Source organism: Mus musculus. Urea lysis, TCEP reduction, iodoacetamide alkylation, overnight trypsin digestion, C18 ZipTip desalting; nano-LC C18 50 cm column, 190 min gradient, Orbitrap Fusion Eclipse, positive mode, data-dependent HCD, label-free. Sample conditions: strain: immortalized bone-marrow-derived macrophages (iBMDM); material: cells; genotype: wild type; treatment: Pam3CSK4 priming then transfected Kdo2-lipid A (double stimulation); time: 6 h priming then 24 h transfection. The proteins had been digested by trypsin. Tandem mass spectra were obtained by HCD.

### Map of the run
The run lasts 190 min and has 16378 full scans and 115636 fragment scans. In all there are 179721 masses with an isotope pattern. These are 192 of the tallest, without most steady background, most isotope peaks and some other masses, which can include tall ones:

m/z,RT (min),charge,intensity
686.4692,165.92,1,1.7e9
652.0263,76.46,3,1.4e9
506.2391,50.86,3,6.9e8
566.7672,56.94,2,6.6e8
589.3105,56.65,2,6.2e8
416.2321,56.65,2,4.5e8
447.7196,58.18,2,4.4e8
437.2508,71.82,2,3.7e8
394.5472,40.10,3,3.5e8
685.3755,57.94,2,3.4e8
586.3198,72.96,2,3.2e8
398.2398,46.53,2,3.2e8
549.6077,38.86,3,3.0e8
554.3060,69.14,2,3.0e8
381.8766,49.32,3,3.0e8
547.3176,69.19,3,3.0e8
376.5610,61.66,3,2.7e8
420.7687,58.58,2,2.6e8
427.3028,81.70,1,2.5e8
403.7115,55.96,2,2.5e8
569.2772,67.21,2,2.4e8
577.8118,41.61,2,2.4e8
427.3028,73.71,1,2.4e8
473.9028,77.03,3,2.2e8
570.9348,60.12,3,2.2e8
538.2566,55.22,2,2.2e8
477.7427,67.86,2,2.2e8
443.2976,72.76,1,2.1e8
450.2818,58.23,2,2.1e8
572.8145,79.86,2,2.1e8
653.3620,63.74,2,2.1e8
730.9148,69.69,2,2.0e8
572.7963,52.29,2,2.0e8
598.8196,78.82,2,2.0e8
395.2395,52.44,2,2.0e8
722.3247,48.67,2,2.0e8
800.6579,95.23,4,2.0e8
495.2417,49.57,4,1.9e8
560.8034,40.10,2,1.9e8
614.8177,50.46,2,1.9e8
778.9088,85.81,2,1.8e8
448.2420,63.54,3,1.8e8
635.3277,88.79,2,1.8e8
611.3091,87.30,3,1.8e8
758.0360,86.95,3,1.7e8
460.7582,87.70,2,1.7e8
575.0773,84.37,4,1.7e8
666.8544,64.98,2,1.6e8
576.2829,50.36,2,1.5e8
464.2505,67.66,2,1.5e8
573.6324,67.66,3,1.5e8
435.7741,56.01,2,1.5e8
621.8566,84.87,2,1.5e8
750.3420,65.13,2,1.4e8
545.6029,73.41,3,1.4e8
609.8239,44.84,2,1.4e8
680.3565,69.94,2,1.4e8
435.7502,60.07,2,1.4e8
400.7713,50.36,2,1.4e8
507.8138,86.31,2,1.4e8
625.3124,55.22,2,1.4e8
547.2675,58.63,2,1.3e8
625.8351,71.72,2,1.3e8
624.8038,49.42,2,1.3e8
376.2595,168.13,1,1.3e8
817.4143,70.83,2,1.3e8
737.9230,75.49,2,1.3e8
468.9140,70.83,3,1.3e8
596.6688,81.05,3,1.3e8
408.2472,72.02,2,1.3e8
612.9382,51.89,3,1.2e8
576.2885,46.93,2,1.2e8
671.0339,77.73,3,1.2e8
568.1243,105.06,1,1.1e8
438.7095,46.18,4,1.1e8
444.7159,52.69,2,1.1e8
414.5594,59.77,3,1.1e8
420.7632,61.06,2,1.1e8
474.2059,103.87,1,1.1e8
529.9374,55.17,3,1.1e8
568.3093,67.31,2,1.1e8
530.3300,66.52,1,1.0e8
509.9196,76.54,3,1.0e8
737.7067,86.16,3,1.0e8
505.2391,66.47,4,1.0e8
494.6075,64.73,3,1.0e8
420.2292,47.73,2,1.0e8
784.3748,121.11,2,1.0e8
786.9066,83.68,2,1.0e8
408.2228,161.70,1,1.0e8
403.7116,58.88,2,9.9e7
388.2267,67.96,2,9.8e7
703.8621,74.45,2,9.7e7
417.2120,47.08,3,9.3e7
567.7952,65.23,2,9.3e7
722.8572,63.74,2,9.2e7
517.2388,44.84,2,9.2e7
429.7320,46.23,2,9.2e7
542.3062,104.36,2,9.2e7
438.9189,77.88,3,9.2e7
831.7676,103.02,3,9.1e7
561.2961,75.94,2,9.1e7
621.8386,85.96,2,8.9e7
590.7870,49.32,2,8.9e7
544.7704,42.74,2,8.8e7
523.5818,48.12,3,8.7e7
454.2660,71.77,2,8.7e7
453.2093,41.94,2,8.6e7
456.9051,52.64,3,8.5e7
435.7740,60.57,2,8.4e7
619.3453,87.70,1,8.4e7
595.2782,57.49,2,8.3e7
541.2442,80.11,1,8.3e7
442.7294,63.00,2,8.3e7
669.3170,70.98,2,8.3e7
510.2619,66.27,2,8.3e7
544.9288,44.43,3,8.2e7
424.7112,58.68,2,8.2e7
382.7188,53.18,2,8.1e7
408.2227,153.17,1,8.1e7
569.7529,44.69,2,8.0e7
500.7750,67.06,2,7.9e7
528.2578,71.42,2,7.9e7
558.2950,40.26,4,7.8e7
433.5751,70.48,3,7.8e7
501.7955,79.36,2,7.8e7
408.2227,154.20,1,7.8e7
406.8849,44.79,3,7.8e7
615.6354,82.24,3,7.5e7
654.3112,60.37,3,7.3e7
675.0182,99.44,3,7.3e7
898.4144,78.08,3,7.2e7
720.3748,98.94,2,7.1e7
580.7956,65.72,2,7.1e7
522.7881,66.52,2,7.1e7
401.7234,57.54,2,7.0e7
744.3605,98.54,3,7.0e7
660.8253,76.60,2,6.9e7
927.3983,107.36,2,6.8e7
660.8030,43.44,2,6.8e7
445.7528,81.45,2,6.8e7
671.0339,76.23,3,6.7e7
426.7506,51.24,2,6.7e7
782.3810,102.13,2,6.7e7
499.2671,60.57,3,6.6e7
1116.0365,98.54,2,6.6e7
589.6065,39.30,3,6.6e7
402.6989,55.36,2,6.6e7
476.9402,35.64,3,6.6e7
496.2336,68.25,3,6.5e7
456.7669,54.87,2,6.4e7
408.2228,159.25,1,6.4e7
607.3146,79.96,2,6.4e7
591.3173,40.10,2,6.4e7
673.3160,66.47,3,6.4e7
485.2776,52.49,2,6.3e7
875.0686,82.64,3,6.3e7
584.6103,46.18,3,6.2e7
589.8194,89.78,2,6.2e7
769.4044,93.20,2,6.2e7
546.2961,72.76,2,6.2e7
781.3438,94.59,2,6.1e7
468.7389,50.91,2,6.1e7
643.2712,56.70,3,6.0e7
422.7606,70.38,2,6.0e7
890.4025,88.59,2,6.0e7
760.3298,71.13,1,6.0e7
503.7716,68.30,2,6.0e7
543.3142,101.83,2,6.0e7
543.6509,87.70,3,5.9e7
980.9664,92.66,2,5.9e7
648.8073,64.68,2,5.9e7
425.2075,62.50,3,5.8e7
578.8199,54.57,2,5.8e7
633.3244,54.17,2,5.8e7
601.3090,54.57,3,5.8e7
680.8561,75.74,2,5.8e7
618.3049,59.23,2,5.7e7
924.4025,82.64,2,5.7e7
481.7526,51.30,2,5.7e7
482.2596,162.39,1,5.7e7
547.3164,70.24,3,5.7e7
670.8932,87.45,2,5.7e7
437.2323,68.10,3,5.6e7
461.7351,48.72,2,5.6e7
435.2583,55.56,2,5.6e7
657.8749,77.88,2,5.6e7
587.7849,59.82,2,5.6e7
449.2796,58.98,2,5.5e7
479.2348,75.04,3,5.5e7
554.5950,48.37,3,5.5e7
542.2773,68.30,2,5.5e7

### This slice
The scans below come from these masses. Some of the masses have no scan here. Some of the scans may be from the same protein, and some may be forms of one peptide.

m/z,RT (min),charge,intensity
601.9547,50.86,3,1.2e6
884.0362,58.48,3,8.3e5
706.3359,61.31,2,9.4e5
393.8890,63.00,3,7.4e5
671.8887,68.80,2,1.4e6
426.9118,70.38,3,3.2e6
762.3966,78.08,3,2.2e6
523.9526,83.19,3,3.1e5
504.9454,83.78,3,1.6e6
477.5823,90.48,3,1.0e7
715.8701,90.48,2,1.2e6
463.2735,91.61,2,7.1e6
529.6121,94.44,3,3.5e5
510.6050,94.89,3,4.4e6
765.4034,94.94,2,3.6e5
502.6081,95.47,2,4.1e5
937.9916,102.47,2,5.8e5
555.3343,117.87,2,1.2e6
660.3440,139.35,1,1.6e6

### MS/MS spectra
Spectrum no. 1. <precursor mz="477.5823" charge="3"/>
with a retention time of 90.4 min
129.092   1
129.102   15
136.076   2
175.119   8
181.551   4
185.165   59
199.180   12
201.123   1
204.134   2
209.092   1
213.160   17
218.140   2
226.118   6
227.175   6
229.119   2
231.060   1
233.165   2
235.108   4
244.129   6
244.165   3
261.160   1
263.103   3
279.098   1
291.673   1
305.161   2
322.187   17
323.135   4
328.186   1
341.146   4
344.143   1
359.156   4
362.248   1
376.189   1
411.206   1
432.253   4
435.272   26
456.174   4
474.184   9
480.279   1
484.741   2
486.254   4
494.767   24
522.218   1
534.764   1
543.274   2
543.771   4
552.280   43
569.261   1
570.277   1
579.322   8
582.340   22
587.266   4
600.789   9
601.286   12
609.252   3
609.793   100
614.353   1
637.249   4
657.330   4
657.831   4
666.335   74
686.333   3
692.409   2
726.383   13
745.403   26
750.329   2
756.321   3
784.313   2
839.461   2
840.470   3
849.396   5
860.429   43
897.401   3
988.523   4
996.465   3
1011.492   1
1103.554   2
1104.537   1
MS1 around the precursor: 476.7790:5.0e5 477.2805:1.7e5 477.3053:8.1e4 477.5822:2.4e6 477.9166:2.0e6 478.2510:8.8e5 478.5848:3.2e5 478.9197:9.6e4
Top hit: VLDDKDYFLFR (prob. 0.99)
Peak assignments: imm(Y) 136.076 | y1+ 175.119 | a2+ 185.165 | int(LD-CO) 201.123 | b2+ 213.160 | y3++ 218.140 | int(LD) 229.119 | int(DD) 231.060 | int(FL-CO) 233.165 | int(DK) 244.129 | int(FL) 261.160 | int(DY) 279.098 | y4++ 291.673 | y2-NH3+ 305.161 | y2+ 322.187 | b3+ 328.186 | int(LDD) 344.143 | int(DDK) 359.156 | y3+ 435.272 | int(DDKD) 474.184 | y7-NH3++ 486.254 | y7++ 494.767 | int(DKDY) 522.218 | y8-H2O++ 543.274 | y8-NH3++ 543.771 | y8++ 552.280 | y4+ 582.340 | y9-H2O++ 600.789 | y9-NH3++ 601.286 | y9++ 609.793 | y10-H2O++ 657.330 | y10-H2O++ isotope 657.831 | y10++ 666.335 | b6+ 686.333 | y5+ 745.403 | b7+ 849.396 | y6+ 860.429 | y7+ 988.523 | b8+ 996.465 | y8+ 1103.554

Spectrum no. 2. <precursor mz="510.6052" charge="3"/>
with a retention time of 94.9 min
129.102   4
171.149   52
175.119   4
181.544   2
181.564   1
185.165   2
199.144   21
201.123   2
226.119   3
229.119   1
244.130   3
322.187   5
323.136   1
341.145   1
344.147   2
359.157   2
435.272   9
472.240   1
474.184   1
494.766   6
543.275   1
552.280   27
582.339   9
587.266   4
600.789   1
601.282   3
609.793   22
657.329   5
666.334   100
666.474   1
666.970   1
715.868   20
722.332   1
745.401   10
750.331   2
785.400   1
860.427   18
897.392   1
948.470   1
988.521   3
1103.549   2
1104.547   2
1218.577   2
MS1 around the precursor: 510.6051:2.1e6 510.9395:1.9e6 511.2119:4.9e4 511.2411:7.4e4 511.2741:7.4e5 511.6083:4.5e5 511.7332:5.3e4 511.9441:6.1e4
Relative to scan 1, this peptide measures about 99.07 Da heavier. The peaks in common include that scan's y5+, y6+, y7+, y7++, y8+, y8++, y9++ and y10++. Moved by the same mass: scan 1's b6+ to 785.400 (b7+ here), b7+ to 948.470 (b8+ here).
Top hit: VVLDDKDYFLFR (prob. 0.99)
Peak assignments: a2+ 171.149 | y1+ 175.119 | b2+ 199.144 | int(LD-CO) 201.123 | int(LD) 229.119 | int(DK) 244.130 | y2+ 322.187 | int(LDD) 344.147 | int(DDK) 359.157 | y3+ 435.272 | int(LDDK) 472.240 | int(DDKD) 474.184 | y7++ 494.766 | y8-H2O++ 543.275 | y8++ 552.280 | y4+ 582.339 | y9-H2O++ 600.789 | y9-NH3++ 601.282 | y9++ 609.793 | y10-H2O++ 657.329 | y10++ 666.334 | y11++ 715.868 | y5+ 745.401 | b7+ 785.400 | y6+ 860.427 | b8+ 948.470 | y7+ 988.521 | y8+ 1103.549 | y8+ isotope 1104.547 | y9+ 1218.577

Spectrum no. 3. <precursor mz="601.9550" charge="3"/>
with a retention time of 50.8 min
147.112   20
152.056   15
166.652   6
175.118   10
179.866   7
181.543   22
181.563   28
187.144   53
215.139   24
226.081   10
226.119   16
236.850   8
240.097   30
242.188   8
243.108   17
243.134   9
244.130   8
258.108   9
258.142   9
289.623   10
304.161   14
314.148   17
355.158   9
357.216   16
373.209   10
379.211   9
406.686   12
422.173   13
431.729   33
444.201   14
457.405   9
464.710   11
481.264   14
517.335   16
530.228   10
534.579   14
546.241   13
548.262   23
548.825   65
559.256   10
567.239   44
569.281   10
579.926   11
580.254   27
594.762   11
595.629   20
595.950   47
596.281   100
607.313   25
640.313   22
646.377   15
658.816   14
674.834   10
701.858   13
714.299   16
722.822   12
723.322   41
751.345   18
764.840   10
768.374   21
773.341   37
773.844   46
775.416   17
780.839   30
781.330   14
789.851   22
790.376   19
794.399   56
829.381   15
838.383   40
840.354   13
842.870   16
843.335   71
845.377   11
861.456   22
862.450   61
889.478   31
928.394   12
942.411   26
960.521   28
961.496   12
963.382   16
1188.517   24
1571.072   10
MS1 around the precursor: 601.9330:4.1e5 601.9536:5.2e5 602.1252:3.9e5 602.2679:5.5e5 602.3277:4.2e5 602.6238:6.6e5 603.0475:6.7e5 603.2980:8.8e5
Top hit: KPDEEDEVSEELKEK (prob. 0.99)
Peak assignments: y1+ 147.112 | y2-H2O+ 258.142 | y6-H2O++ 379.211 | b7++ 422.173 | y7++ 431.729 | y8++ 481.264 | y4+ 517.335 | y14+++ 559.256 | p-H2O+++ 595.950 | p-NH3+++ 596.281 | y5+ 646.377 | y11-H2O++ 658.816 | b6+ 714.299 | y12-H2O++ 723.322 | y6+ 775.416 | y13-H2O++ 780.839 | y13-NH3++ 781.330 | y13++ 789.851 | b14++ 829.381 | y14++ 838.383 | b7+ 843.335 | y7+ 862.450 | b8+ 942.411

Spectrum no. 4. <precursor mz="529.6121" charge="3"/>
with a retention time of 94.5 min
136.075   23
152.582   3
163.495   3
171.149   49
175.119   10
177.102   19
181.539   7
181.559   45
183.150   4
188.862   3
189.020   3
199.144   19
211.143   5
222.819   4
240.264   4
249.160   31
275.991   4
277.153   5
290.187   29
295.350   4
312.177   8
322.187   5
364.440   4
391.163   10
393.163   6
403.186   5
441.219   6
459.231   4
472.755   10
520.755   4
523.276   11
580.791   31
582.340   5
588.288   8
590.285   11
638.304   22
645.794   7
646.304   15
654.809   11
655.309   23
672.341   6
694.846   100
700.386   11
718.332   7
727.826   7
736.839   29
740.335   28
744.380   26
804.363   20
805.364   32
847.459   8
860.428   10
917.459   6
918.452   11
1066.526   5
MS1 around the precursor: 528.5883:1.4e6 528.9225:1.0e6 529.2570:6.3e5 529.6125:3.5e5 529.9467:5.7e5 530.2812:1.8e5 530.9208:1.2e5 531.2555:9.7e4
Compared with scan 2, the neutral mass is about 57.02 Da heavier. Shared peaks include scan 2's b2+, y1+, y2+, y4+ and y6+. Moved by the same mass, divided by the ion's charge: that scan's y7++ to 523.276, y8++ to 580.791, y9++ to 638.304, y10++ to 694.846, y11++ to 744.380.
Top hit: VVLDDK[Carbamidomethyl]DYFLFR (prob. 0.55); alternatively VVLDDKD[Carbamidomethyl]YFLFR (prob. 0.15)
The fragments leave the site open.
Peak assignments (best match): imm(Y) 136.075 | a2+ 171.149 | y1+ 175.119 | b2+ 199.144 | y2+ 322.187 | y7++ 523.276 | y8++ 580.791 | y4+ 582.340 | y9++ 638.304 | y10++ 694.846 | y11++ 744.380 | y6+ 860.428

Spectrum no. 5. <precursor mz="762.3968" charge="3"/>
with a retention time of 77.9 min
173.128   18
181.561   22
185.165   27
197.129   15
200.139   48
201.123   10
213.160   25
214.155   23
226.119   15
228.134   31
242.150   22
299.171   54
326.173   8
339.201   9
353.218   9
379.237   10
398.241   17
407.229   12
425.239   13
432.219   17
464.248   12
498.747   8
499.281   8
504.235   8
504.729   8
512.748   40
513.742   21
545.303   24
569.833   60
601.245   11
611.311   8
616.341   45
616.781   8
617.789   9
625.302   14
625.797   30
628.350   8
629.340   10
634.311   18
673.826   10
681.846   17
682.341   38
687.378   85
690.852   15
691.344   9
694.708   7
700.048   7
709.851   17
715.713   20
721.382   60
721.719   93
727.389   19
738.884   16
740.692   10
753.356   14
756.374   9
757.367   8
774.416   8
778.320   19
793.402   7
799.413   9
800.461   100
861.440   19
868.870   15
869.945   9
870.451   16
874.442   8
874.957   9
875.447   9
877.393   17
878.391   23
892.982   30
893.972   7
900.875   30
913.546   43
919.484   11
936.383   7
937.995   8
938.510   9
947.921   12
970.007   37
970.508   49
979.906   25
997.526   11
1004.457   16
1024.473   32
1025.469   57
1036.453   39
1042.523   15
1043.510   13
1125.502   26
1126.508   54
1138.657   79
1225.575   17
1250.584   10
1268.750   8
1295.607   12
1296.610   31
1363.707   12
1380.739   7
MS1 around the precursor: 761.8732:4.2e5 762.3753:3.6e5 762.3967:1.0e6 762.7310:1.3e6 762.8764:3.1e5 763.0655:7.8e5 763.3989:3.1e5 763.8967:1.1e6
Top hit: [Carbamidomethyl]-QLTVQM[Oxidation]MQNPQILAALQER (prob. 0.25)
Peak assignments: b2+ 299.171 | int(PQI) 339.201 | y3+ 432.219 | b4+ 499.281 | y4+ 545.303 | y10++ 569.833 | y5+ 616.341 | y6+ 687.378 | b6-H2O+ 756.374 | y7+ 800.461 | y8+ 913.546 | y10+ 1138.657

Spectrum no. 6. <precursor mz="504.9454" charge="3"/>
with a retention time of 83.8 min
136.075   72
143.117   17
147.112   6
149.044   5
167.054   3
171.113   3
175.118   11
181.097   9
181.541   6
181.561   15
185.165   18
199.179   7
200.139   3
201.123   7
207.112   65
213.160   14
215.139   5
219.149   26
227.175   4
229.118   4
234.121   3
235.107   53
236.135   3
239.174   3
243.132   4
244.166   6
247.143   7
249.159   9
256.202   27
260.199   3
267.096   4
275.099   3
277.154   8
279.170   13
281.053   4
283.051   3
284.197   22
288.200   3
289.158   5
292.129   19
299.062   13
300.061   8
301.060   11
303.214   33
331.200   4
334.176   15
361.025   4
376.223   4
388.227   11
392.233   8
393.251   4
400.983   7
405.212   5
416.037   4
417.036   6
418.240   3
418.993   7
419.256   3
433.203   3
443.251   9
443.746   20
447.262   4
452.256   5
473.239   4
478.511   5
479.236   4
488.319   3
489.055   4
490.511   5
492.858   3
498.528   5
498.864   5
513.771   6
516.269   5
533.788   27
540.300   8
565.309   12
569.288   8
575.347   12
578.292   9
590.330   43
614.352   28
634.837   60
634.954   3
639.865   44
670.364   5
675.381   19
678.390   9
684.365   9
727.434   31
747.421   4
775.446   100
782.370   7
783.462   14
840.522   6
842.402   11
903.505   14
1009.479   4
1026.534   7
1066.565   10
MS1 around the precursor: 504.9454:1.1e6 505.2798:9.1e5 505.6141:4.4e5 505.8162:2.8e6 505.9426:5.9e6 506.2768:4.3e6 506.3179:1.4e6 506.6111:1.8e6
Top hit: YAVLYQPLFDKR (prob. 0.99)
Peak assignments: imm(Y) 136.075 | int(AV-CO) 143.117 | int(AV) 171.113 | y1+ 175.118 | int(VL-CO) 185.165 | a2+ 207.112 | int(VL) 213.160 | b2+ 235.107 | int(LY-CO) 249.159 | int(LY) 277.154 | int(AVL) 284.197 | int(YQ) 292.129 | y2+ 303.214 | b3+ 334.176 | int(VLY) 376.223 | y6++ 388.227 | int(LYQ) 405.212 | y3+ 418.240 | y7-H2O++ 443.251 | y7-NH3++ 443.746 | b4+ 447.262 | y7++ 452.256 | int(PLFD) 473.239 | y8++ 533.788 | y4+ 565.309 | y9++ 590.330 | y10++ 639.865 | y11++ 675.381 | y5+ 678.390 | y6+ 775.446 | y7+ 903.505 | y8+ 1066.565

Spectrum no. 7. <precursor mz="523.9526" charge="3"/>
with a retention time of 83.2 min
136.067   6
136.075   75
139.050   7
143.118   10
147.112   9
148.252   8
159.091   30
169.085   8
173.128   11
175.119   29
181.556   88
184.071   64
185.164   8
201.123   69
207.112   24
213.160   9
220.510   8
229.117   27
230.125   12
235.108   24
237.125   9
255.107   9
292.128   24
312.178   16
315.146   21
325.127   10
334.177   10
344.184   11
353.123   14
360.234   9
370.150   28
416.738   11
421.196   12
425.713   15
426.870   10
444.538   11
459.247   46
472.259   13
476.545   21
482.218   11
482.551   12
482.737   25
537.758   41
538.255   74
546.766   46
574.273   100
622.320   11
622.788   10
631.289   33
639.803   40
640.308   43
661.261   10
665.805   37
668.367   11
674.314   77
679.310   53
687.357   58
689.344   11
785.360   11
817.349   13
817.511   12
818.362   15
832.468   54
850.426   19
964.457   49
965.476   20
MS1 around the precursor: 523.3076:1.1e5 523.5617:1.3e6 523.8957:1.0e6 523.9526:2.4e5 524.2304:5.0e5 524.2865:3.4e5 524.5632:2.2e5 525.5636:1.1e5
Against scan 6, this peptide measures about 57.02 Da heavier. Shared peaks include scan 6's b2+, b3+ and y1+. Shifted by that mass, divided by the ion's charge: scan 6's y2+ to 360.234, y6+ to 832.468, y6++ to 416.738, y10++ to 668.367.
Top hit: YAVLYQPLFDK[Carbamidomethyl]R (prob. 0.65)
Peak assignments: imm(Y) 136.075 | y1+ 175.119 | a2+ 207.112 | b2+ 235.108 | b3+ 334.177 | y2+ 360.234 | y6++ 416.738 | y7-NH3++ 472.259 | y10++ 668.367 | y6+ 832.468

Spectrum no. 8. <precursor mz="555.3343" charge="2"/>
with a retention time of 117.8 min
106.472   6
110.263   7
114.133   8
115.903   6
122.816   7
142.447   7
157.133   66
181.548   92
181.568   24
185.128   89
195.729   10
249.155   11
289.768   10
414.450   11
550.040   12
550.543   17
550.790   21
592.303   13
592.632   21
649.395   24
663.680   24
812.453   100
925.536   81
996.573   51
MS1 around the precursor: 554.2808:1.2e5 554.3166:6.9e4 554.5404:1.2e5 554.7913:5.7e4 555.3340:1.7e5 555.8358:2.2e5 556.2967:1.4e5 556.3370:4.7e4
Top hit: IAIYELLFK (prob. 0.98)
Peak assignments: a2+ 157.133 | b2+ 185.128 | y5+ 649.395 | y6+ 812.453 | y7+ 925.536 | y8+ 996.573

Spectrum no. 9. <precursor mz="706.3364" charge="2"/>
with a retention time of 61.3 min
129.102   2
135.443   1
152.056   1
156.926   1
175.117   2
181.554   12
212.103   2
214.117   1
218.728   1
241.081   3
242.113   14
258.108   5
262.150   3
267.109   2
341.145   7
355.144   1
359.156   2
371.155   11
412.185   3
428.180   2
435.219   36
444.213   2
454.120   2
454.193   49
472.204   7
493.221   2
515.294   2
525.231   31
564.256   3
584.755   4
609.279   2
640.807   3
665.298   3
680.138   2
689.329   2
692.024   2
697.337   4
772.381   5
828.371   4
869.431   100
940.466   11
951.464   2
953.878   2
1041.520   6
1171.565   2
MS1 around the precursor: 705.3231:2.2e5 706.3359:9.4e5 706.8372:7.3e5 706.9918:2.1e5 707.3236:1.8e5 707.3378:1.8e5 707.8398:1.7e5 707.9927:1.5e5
Top hit: [Acetyl]-AQETAPPC[Carbamidomethyl]GPVSR (prob. 0.99)
Peak assignments: y1+ 175.117 | a2+ 214.117 | b2+ 242.113 | int(QE) 258.108 | y2+ 262.150 | int(QET-H2O) 341.145 | int(PPC[Carbamidomethyl]) 355.144 | int(QET) 359.156 | b3+ 371.155 | y8++ 435.219 | b4-H2O+ 454.193 | b4+ 472.204 | y5+ 515.294 | b5-H2O+ 525.231 | y12-H2O++ 640.807 | p-H2O++ 697.337 | y7+ 772.381 | y8+ 869.431 | y9+ 940.466 | y10+ 1041.520

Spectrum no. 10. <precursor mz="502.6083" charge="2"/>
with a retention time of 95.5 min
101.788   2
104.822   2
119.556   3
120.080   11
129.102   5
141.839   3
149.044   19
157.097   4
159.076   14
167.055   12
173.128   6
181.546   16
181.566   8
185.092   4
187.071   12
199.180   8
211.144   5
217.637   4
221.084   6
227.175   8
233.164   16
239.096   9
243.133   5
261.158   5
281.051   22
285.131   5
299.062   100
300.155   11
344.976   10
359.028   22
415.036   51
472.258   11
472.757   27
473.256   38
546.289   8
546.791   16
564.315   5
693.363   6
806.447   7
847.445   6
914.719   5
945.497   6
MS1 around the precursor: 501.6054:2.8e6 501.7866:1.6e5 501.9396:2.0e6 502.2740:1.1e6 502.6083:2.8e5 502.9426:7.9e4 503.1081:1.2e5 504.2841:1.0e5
Top hit: none found

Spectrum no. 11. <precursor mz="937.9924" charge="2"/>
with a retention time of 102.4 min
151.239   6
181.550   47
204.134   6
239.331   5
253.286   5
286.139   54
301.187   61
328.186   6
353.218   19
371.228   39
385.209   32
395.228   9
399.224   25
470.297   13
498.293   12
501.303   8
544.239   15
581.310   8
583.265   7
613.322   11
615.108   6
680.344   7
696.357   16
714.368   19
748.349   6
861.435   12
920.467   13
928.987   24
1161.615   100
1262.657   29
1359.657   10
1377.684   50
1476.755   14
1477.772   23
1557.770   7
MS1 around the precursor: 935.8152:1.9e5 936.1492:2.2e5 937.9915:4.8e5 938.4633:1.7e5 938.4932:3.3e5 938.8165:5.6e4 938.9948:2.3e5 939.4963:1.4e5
Top hit: unidentified

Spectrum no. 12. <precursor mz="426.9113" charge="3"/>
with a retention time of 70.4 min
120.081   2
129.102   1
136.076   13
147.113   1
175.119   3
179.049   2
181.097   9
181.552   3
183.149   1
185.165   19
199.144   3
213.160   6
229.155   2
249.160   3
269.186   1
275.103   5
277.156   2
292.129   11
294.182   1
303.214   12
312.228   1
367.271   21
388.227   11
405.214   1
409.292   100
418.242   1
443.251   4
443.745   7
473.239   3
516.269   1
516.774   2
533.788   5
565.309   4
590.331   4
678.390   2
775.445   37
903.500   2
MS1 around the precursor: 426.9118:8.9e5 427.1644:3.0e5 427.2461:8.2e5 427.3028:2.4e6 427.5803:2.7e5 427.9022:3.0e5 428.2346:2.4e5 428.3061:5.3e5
Relative to scan 6, this peptide measures about 234.10 Da lighter. Shared peaks include that scan's y3+, y4+, y5+, y6+, y6++, y7+, y8++ and y9++. Shifted by that mass: scan 6's b4+ to 213.160 (b2+ here).
Top hit: VLYQPLFDKR (prob. 0.99)
Peak assignments: imm(F) 120.081 | imm(Y) 136.076 | y1+ 175.119 | a2+ 185.165 | b2+ 213.160 | int(LY-CO) 249.160 | int(LY) 277.156 | int(YQ) 292.129 | y2+ 303.214 | y6++ 388.227 | int(LYQ) 405.214 | y3+ 418.242 | y7-H2O++ 443.251 | y7-NH3++ 443.745 | int(PLFD) 473.239 | y8++ 533.788 | y4+ 565.309 | y9++ 590.331 | y5+ 678.390 | y6+ 775.445 | y7+ 903.500

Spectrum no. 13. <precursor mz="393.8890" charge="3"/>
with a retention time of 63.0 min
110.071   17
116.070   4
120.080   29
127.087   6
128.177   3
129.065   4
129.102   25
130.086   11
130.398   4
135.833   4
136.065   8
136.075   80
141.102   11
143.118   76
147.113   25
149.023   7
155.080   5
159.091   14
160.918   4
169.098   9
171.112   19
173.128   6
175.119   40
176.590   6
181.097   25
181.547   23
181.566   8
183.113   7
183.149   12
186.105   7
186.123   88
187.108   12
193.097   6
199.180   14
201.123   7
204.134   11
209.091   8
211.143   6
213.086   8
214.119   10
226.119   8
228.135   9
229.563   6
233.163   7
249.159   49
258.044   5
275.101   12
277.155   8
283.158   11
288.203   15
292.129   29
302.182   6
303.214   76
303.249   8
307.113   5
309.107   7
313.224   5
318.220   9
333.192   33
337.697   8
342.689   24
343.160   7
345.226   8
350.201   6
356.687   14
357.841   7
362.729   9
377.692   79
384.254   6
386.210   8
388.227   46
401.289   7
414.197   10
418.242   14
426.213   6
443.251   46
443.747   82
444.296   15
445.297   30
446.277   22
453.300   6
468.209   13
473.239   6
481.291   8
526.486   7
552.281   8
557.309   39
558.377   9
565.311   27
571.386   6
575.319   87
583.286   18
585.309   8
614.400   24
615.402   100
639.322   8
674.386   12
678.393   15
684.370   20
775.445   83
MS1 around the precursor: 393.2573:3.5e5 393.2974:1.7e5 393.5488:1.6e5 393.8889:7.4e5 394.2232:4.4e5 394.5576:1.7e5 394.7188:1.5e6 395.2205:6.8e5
Relative to scan 12, this peptide measures about 99.07 Da lighter. The peaks in common include that scan's y1+, y2+, y3+, y4+, y5+, y6+ and y6++.
Top hit: LYQPLFDKR (prob. 0.99)
Peak assignments: imm(F) 120.080 | imm(Y) 136.075 | y1+ 175.119 | a2+ 249.159 | b2+ 277.155 | y4++ 283.158 | y2+ 303.214 | y6++ 388.227 | y3+ 418.242 | y7-H2O++ 443.251 | y7-NH3++ 443.747 | int(PLFD) 473.239 | y4+ 565.311 | y5+ 678.393 | y6+ 775.445

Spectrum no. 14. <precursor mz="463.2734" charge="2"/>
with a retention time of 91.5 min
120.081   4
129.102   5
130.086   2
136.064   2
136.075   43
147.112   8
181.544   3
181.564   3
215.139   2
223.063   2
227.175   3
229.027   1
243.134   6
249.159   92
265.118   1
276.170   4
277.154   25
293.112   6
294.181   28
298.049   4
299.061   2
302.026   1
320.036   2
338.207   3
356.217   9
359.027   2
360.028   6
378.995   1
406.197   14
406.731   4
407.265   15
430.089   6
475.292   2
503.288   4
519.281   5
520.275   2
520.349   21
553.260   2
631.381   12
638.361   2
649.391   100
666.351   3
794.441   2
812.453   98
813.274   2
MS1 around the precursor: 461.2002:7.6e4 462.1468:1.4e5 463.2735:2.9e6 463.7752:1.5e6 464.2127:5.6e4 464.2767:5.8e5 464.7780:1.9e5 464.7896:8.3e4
Top hit: IYELLFK (prob. 0.99)
Peak assignments: imm(F) 120.081 | y1-H2O+ 129.102 | y1-NH3+ 130.086 | imm(Y) 136.075 | y1+ 147.112 | int(EL-CO) 215.139 | int(LL) 227.175 | int(EL) 243.134 | a2+ 249.159 | int(YE-CO) 265.118 | y2-H2O+ 276.170 | b2+ 277.154 | int(YE) 293.112 | y2+ 294.181 | int(ELL-H2O) 338.207 | int(ELL) 356.217 | b3+ 406.197 | y6++ 406.731 | y3+ 407.265 | int(ELLF) 503.288 | b4+ 519.281 | y4+ 520.349 | y5-H2O+ 631.381 | y5+ 649.391 | y6-H2O+ 794.441 | y6+ 812.453

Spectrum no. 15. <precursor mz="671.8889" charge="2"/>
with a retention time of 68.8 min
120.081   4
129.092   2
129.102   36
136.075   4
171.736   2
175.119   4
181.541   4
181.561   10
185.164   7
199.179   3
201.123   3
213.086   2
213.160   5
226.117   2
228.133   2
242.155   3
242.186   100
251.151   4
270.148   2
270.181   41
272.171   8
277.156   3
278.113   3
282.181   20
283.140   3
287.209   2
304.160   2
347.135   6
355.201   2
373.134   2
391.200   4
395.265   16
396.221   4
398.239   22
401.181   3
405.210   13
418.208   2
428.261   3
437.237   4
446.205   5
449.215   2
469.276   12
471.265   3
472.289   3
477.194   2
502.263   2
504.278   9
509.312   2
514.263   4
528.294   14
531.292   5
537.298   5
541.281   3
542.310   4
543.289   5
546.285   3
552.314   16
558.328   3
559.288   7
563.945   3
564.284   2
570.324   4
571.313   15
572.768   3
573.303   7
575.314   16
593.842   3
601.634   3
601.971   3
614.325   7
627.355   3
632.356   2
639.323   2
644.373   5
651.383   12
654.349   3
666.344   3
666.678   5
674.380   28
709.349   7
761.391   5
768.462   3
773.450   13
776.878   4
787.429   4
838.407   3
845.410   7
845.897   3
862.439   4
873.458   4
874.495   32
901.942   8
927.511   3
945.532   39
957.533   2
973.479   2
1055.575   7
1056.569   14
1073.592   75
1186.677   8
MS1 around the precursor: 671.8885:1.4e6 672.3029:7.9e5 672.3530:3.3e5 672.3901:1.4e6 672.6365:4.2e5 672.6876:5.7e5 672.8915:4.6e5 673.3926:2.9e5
Top hit: [Carbamidomethyl]-VLQATVVAVGSGGK (prob. 0.75)
Peak assignments: a1+ 129.102 | int(TV) 201.123 | int(AVG) 228.133 | a2+ 242.186 | b2+ 270.181 | b3+ 398.239 | y5+ 405.210 | b4+ 469.276 | y6+ 504.278 | y12-H2O++ 528.294 | y12++ 537.298 | b5-H2O+ 552.314 | b5+ 570.324 | y7+ 575.314 | y13++ 593.842 | b6-H2O+ 651.383 | y8+ 674.380 | b7+ 768.462 | y9+ 773.450 | y10+ 874.495 | y11+ 945.532 | y12-H2O+ 1055.575 | y12-NH3+ 1056.569 | y12+ 1073.592 | y13+ 1186.677

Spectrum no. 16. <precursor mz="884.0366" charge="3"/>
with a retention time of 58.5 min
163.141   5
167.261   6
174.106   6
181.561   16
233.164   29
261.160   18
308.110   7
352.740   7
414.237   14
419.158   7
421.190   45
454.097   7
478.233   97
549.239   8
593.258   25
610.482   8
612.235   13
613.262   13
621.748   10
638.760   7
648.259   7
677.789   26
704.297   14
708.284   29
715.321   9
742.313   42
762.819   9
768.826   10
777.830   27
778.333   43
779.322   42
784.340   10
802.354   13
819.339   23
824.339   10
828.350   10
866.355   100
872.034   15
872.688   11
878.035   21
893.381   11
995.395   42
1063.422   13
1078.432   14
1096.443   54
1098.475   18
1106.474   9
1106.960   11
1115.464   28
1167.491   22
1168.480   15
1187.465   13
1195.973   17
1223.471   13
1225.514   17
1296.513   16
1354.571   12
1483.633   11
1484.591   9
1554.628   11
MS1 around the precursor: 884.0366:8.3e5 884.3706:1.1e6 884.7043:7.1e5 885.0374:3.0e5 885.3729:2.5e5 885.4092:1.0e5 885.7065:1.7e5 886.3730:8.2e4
Top hit: LFC[Carbamidomethyl]PEHSPEQEEATESADDPSM[Oxidation]K (prob. 0.99)
Peak assignments: a2+ 233.164 | b2+ 261.160 | y4-CH4SO+ 414.237 | b3+ 421.190 | y4+ 478.233 | b9++ 549.239 | y5+ 593.258 | b10++ 613.262 | b11++ 677.789 | y6+ 708.284 | y7-CH4SO+ 715.321 | b12++ 742.313 | b13-H2O++ 768.826 | b13++ 777.830 | b13++ isotope 778.333 | y7+ 779.322 | b6+ 784.340 | y8-CH4SO+ 802.354 | b14-H2O++ 819.339 | b14++ 828.350 | y8+ 866.355 | p-H2O+++ 878.035 | y9+ 995.395 | y10-H2O+ 1078.432 | y10+ 1096.443 | y20++ 1115.464 | y11+ 1167.491 | b10+ 1225.514 | y12+ 1296.513 | b11+ 1354.571 | b12+ 1483.633 | b13+ 1554.628

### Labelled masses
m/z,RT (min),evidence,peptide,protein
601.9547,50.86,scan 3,KPDEEDEVSEELKEK,Nap1l1
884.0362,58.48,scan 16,LFC[Carbamidomethyl]PEHSPEQEEATESADDPSM[Oxidation]K,Phf11
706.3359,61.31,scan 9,[Acetyl]-AQETAPPC[Carbamidomethyl]GPVSR,Phf11
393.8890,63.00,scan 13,LYQPLFDKR,Nap1l1 (or a close relative)
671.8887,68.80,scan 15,[Carbamidomethyl]-VLQATVVAVGSGGK (uncertain),"Hspe1, if the peptide is right"
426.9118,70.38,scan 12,VLYQPLFDKR,Nap1l1
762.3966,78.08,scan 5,[Carbamidomethyl]-QLTVQM[Oxidation]MQNPQILAALQER (only a guess),"Nap1l1, if the peptide is right"
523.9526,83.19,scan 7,YAVLYQPLFDK[Carbamidomethyl]R (uncertain),"Nap1l1, if the peptide is right"
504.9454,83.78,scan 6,YAVLYQPLFDKR,Nap1l1
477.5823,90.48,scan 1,VLDDKDYFLFR,Hspe1
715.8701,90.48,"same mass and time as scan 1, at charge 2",VLDDKDYFLFR,Hspe1
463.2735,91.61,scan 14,IYELLFK,Rps10
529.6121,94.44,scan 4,VVLDDK[Carbamidomethyl]DYFLFR (uncertain),"Hspe1, if the peptide is right"
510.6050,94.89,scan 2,VVLDDKDYFLFR,Hspe1
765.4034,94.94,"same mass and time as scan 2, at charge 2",VVLDDKDYFLFR,Hspe1
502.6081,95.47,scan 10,not assigned,-
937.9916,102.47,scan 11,not assigned,-
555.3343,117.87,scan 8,IAIYELLFK,Rps10
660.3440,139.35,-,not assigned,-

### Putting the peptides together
- Scans 1 and 2: 2 peptides of 10 kDa heat shock protein, mitochondrial (Hspe1, Q64433). These scans cover residues 81-92 of its 102 residues. Scans 4 and 15 may belong here too.
- Scans 3, 6, 12 and 13: 4 peptides of Nucleosome assembly protein 1-like 1 (Nap1l1, P28656). These scans cover residues 106-117 and 135-149 of its 391 residues. 1 of the peptides could also come from a close relative. Scans 5 and 7 may belong here too.
- Scans 8 and 14: 2 peptides of Small ribosomal subunit protein eS10 (Rps10, P63325). These scans cover residues 9-17 of its 165 residues.
- Scans 9 and 16: 2 peptides of PHD finger protein 11 (Phf11, A6H5X4). These scans cover residues 2-14 and 137-159 of its 337 residues.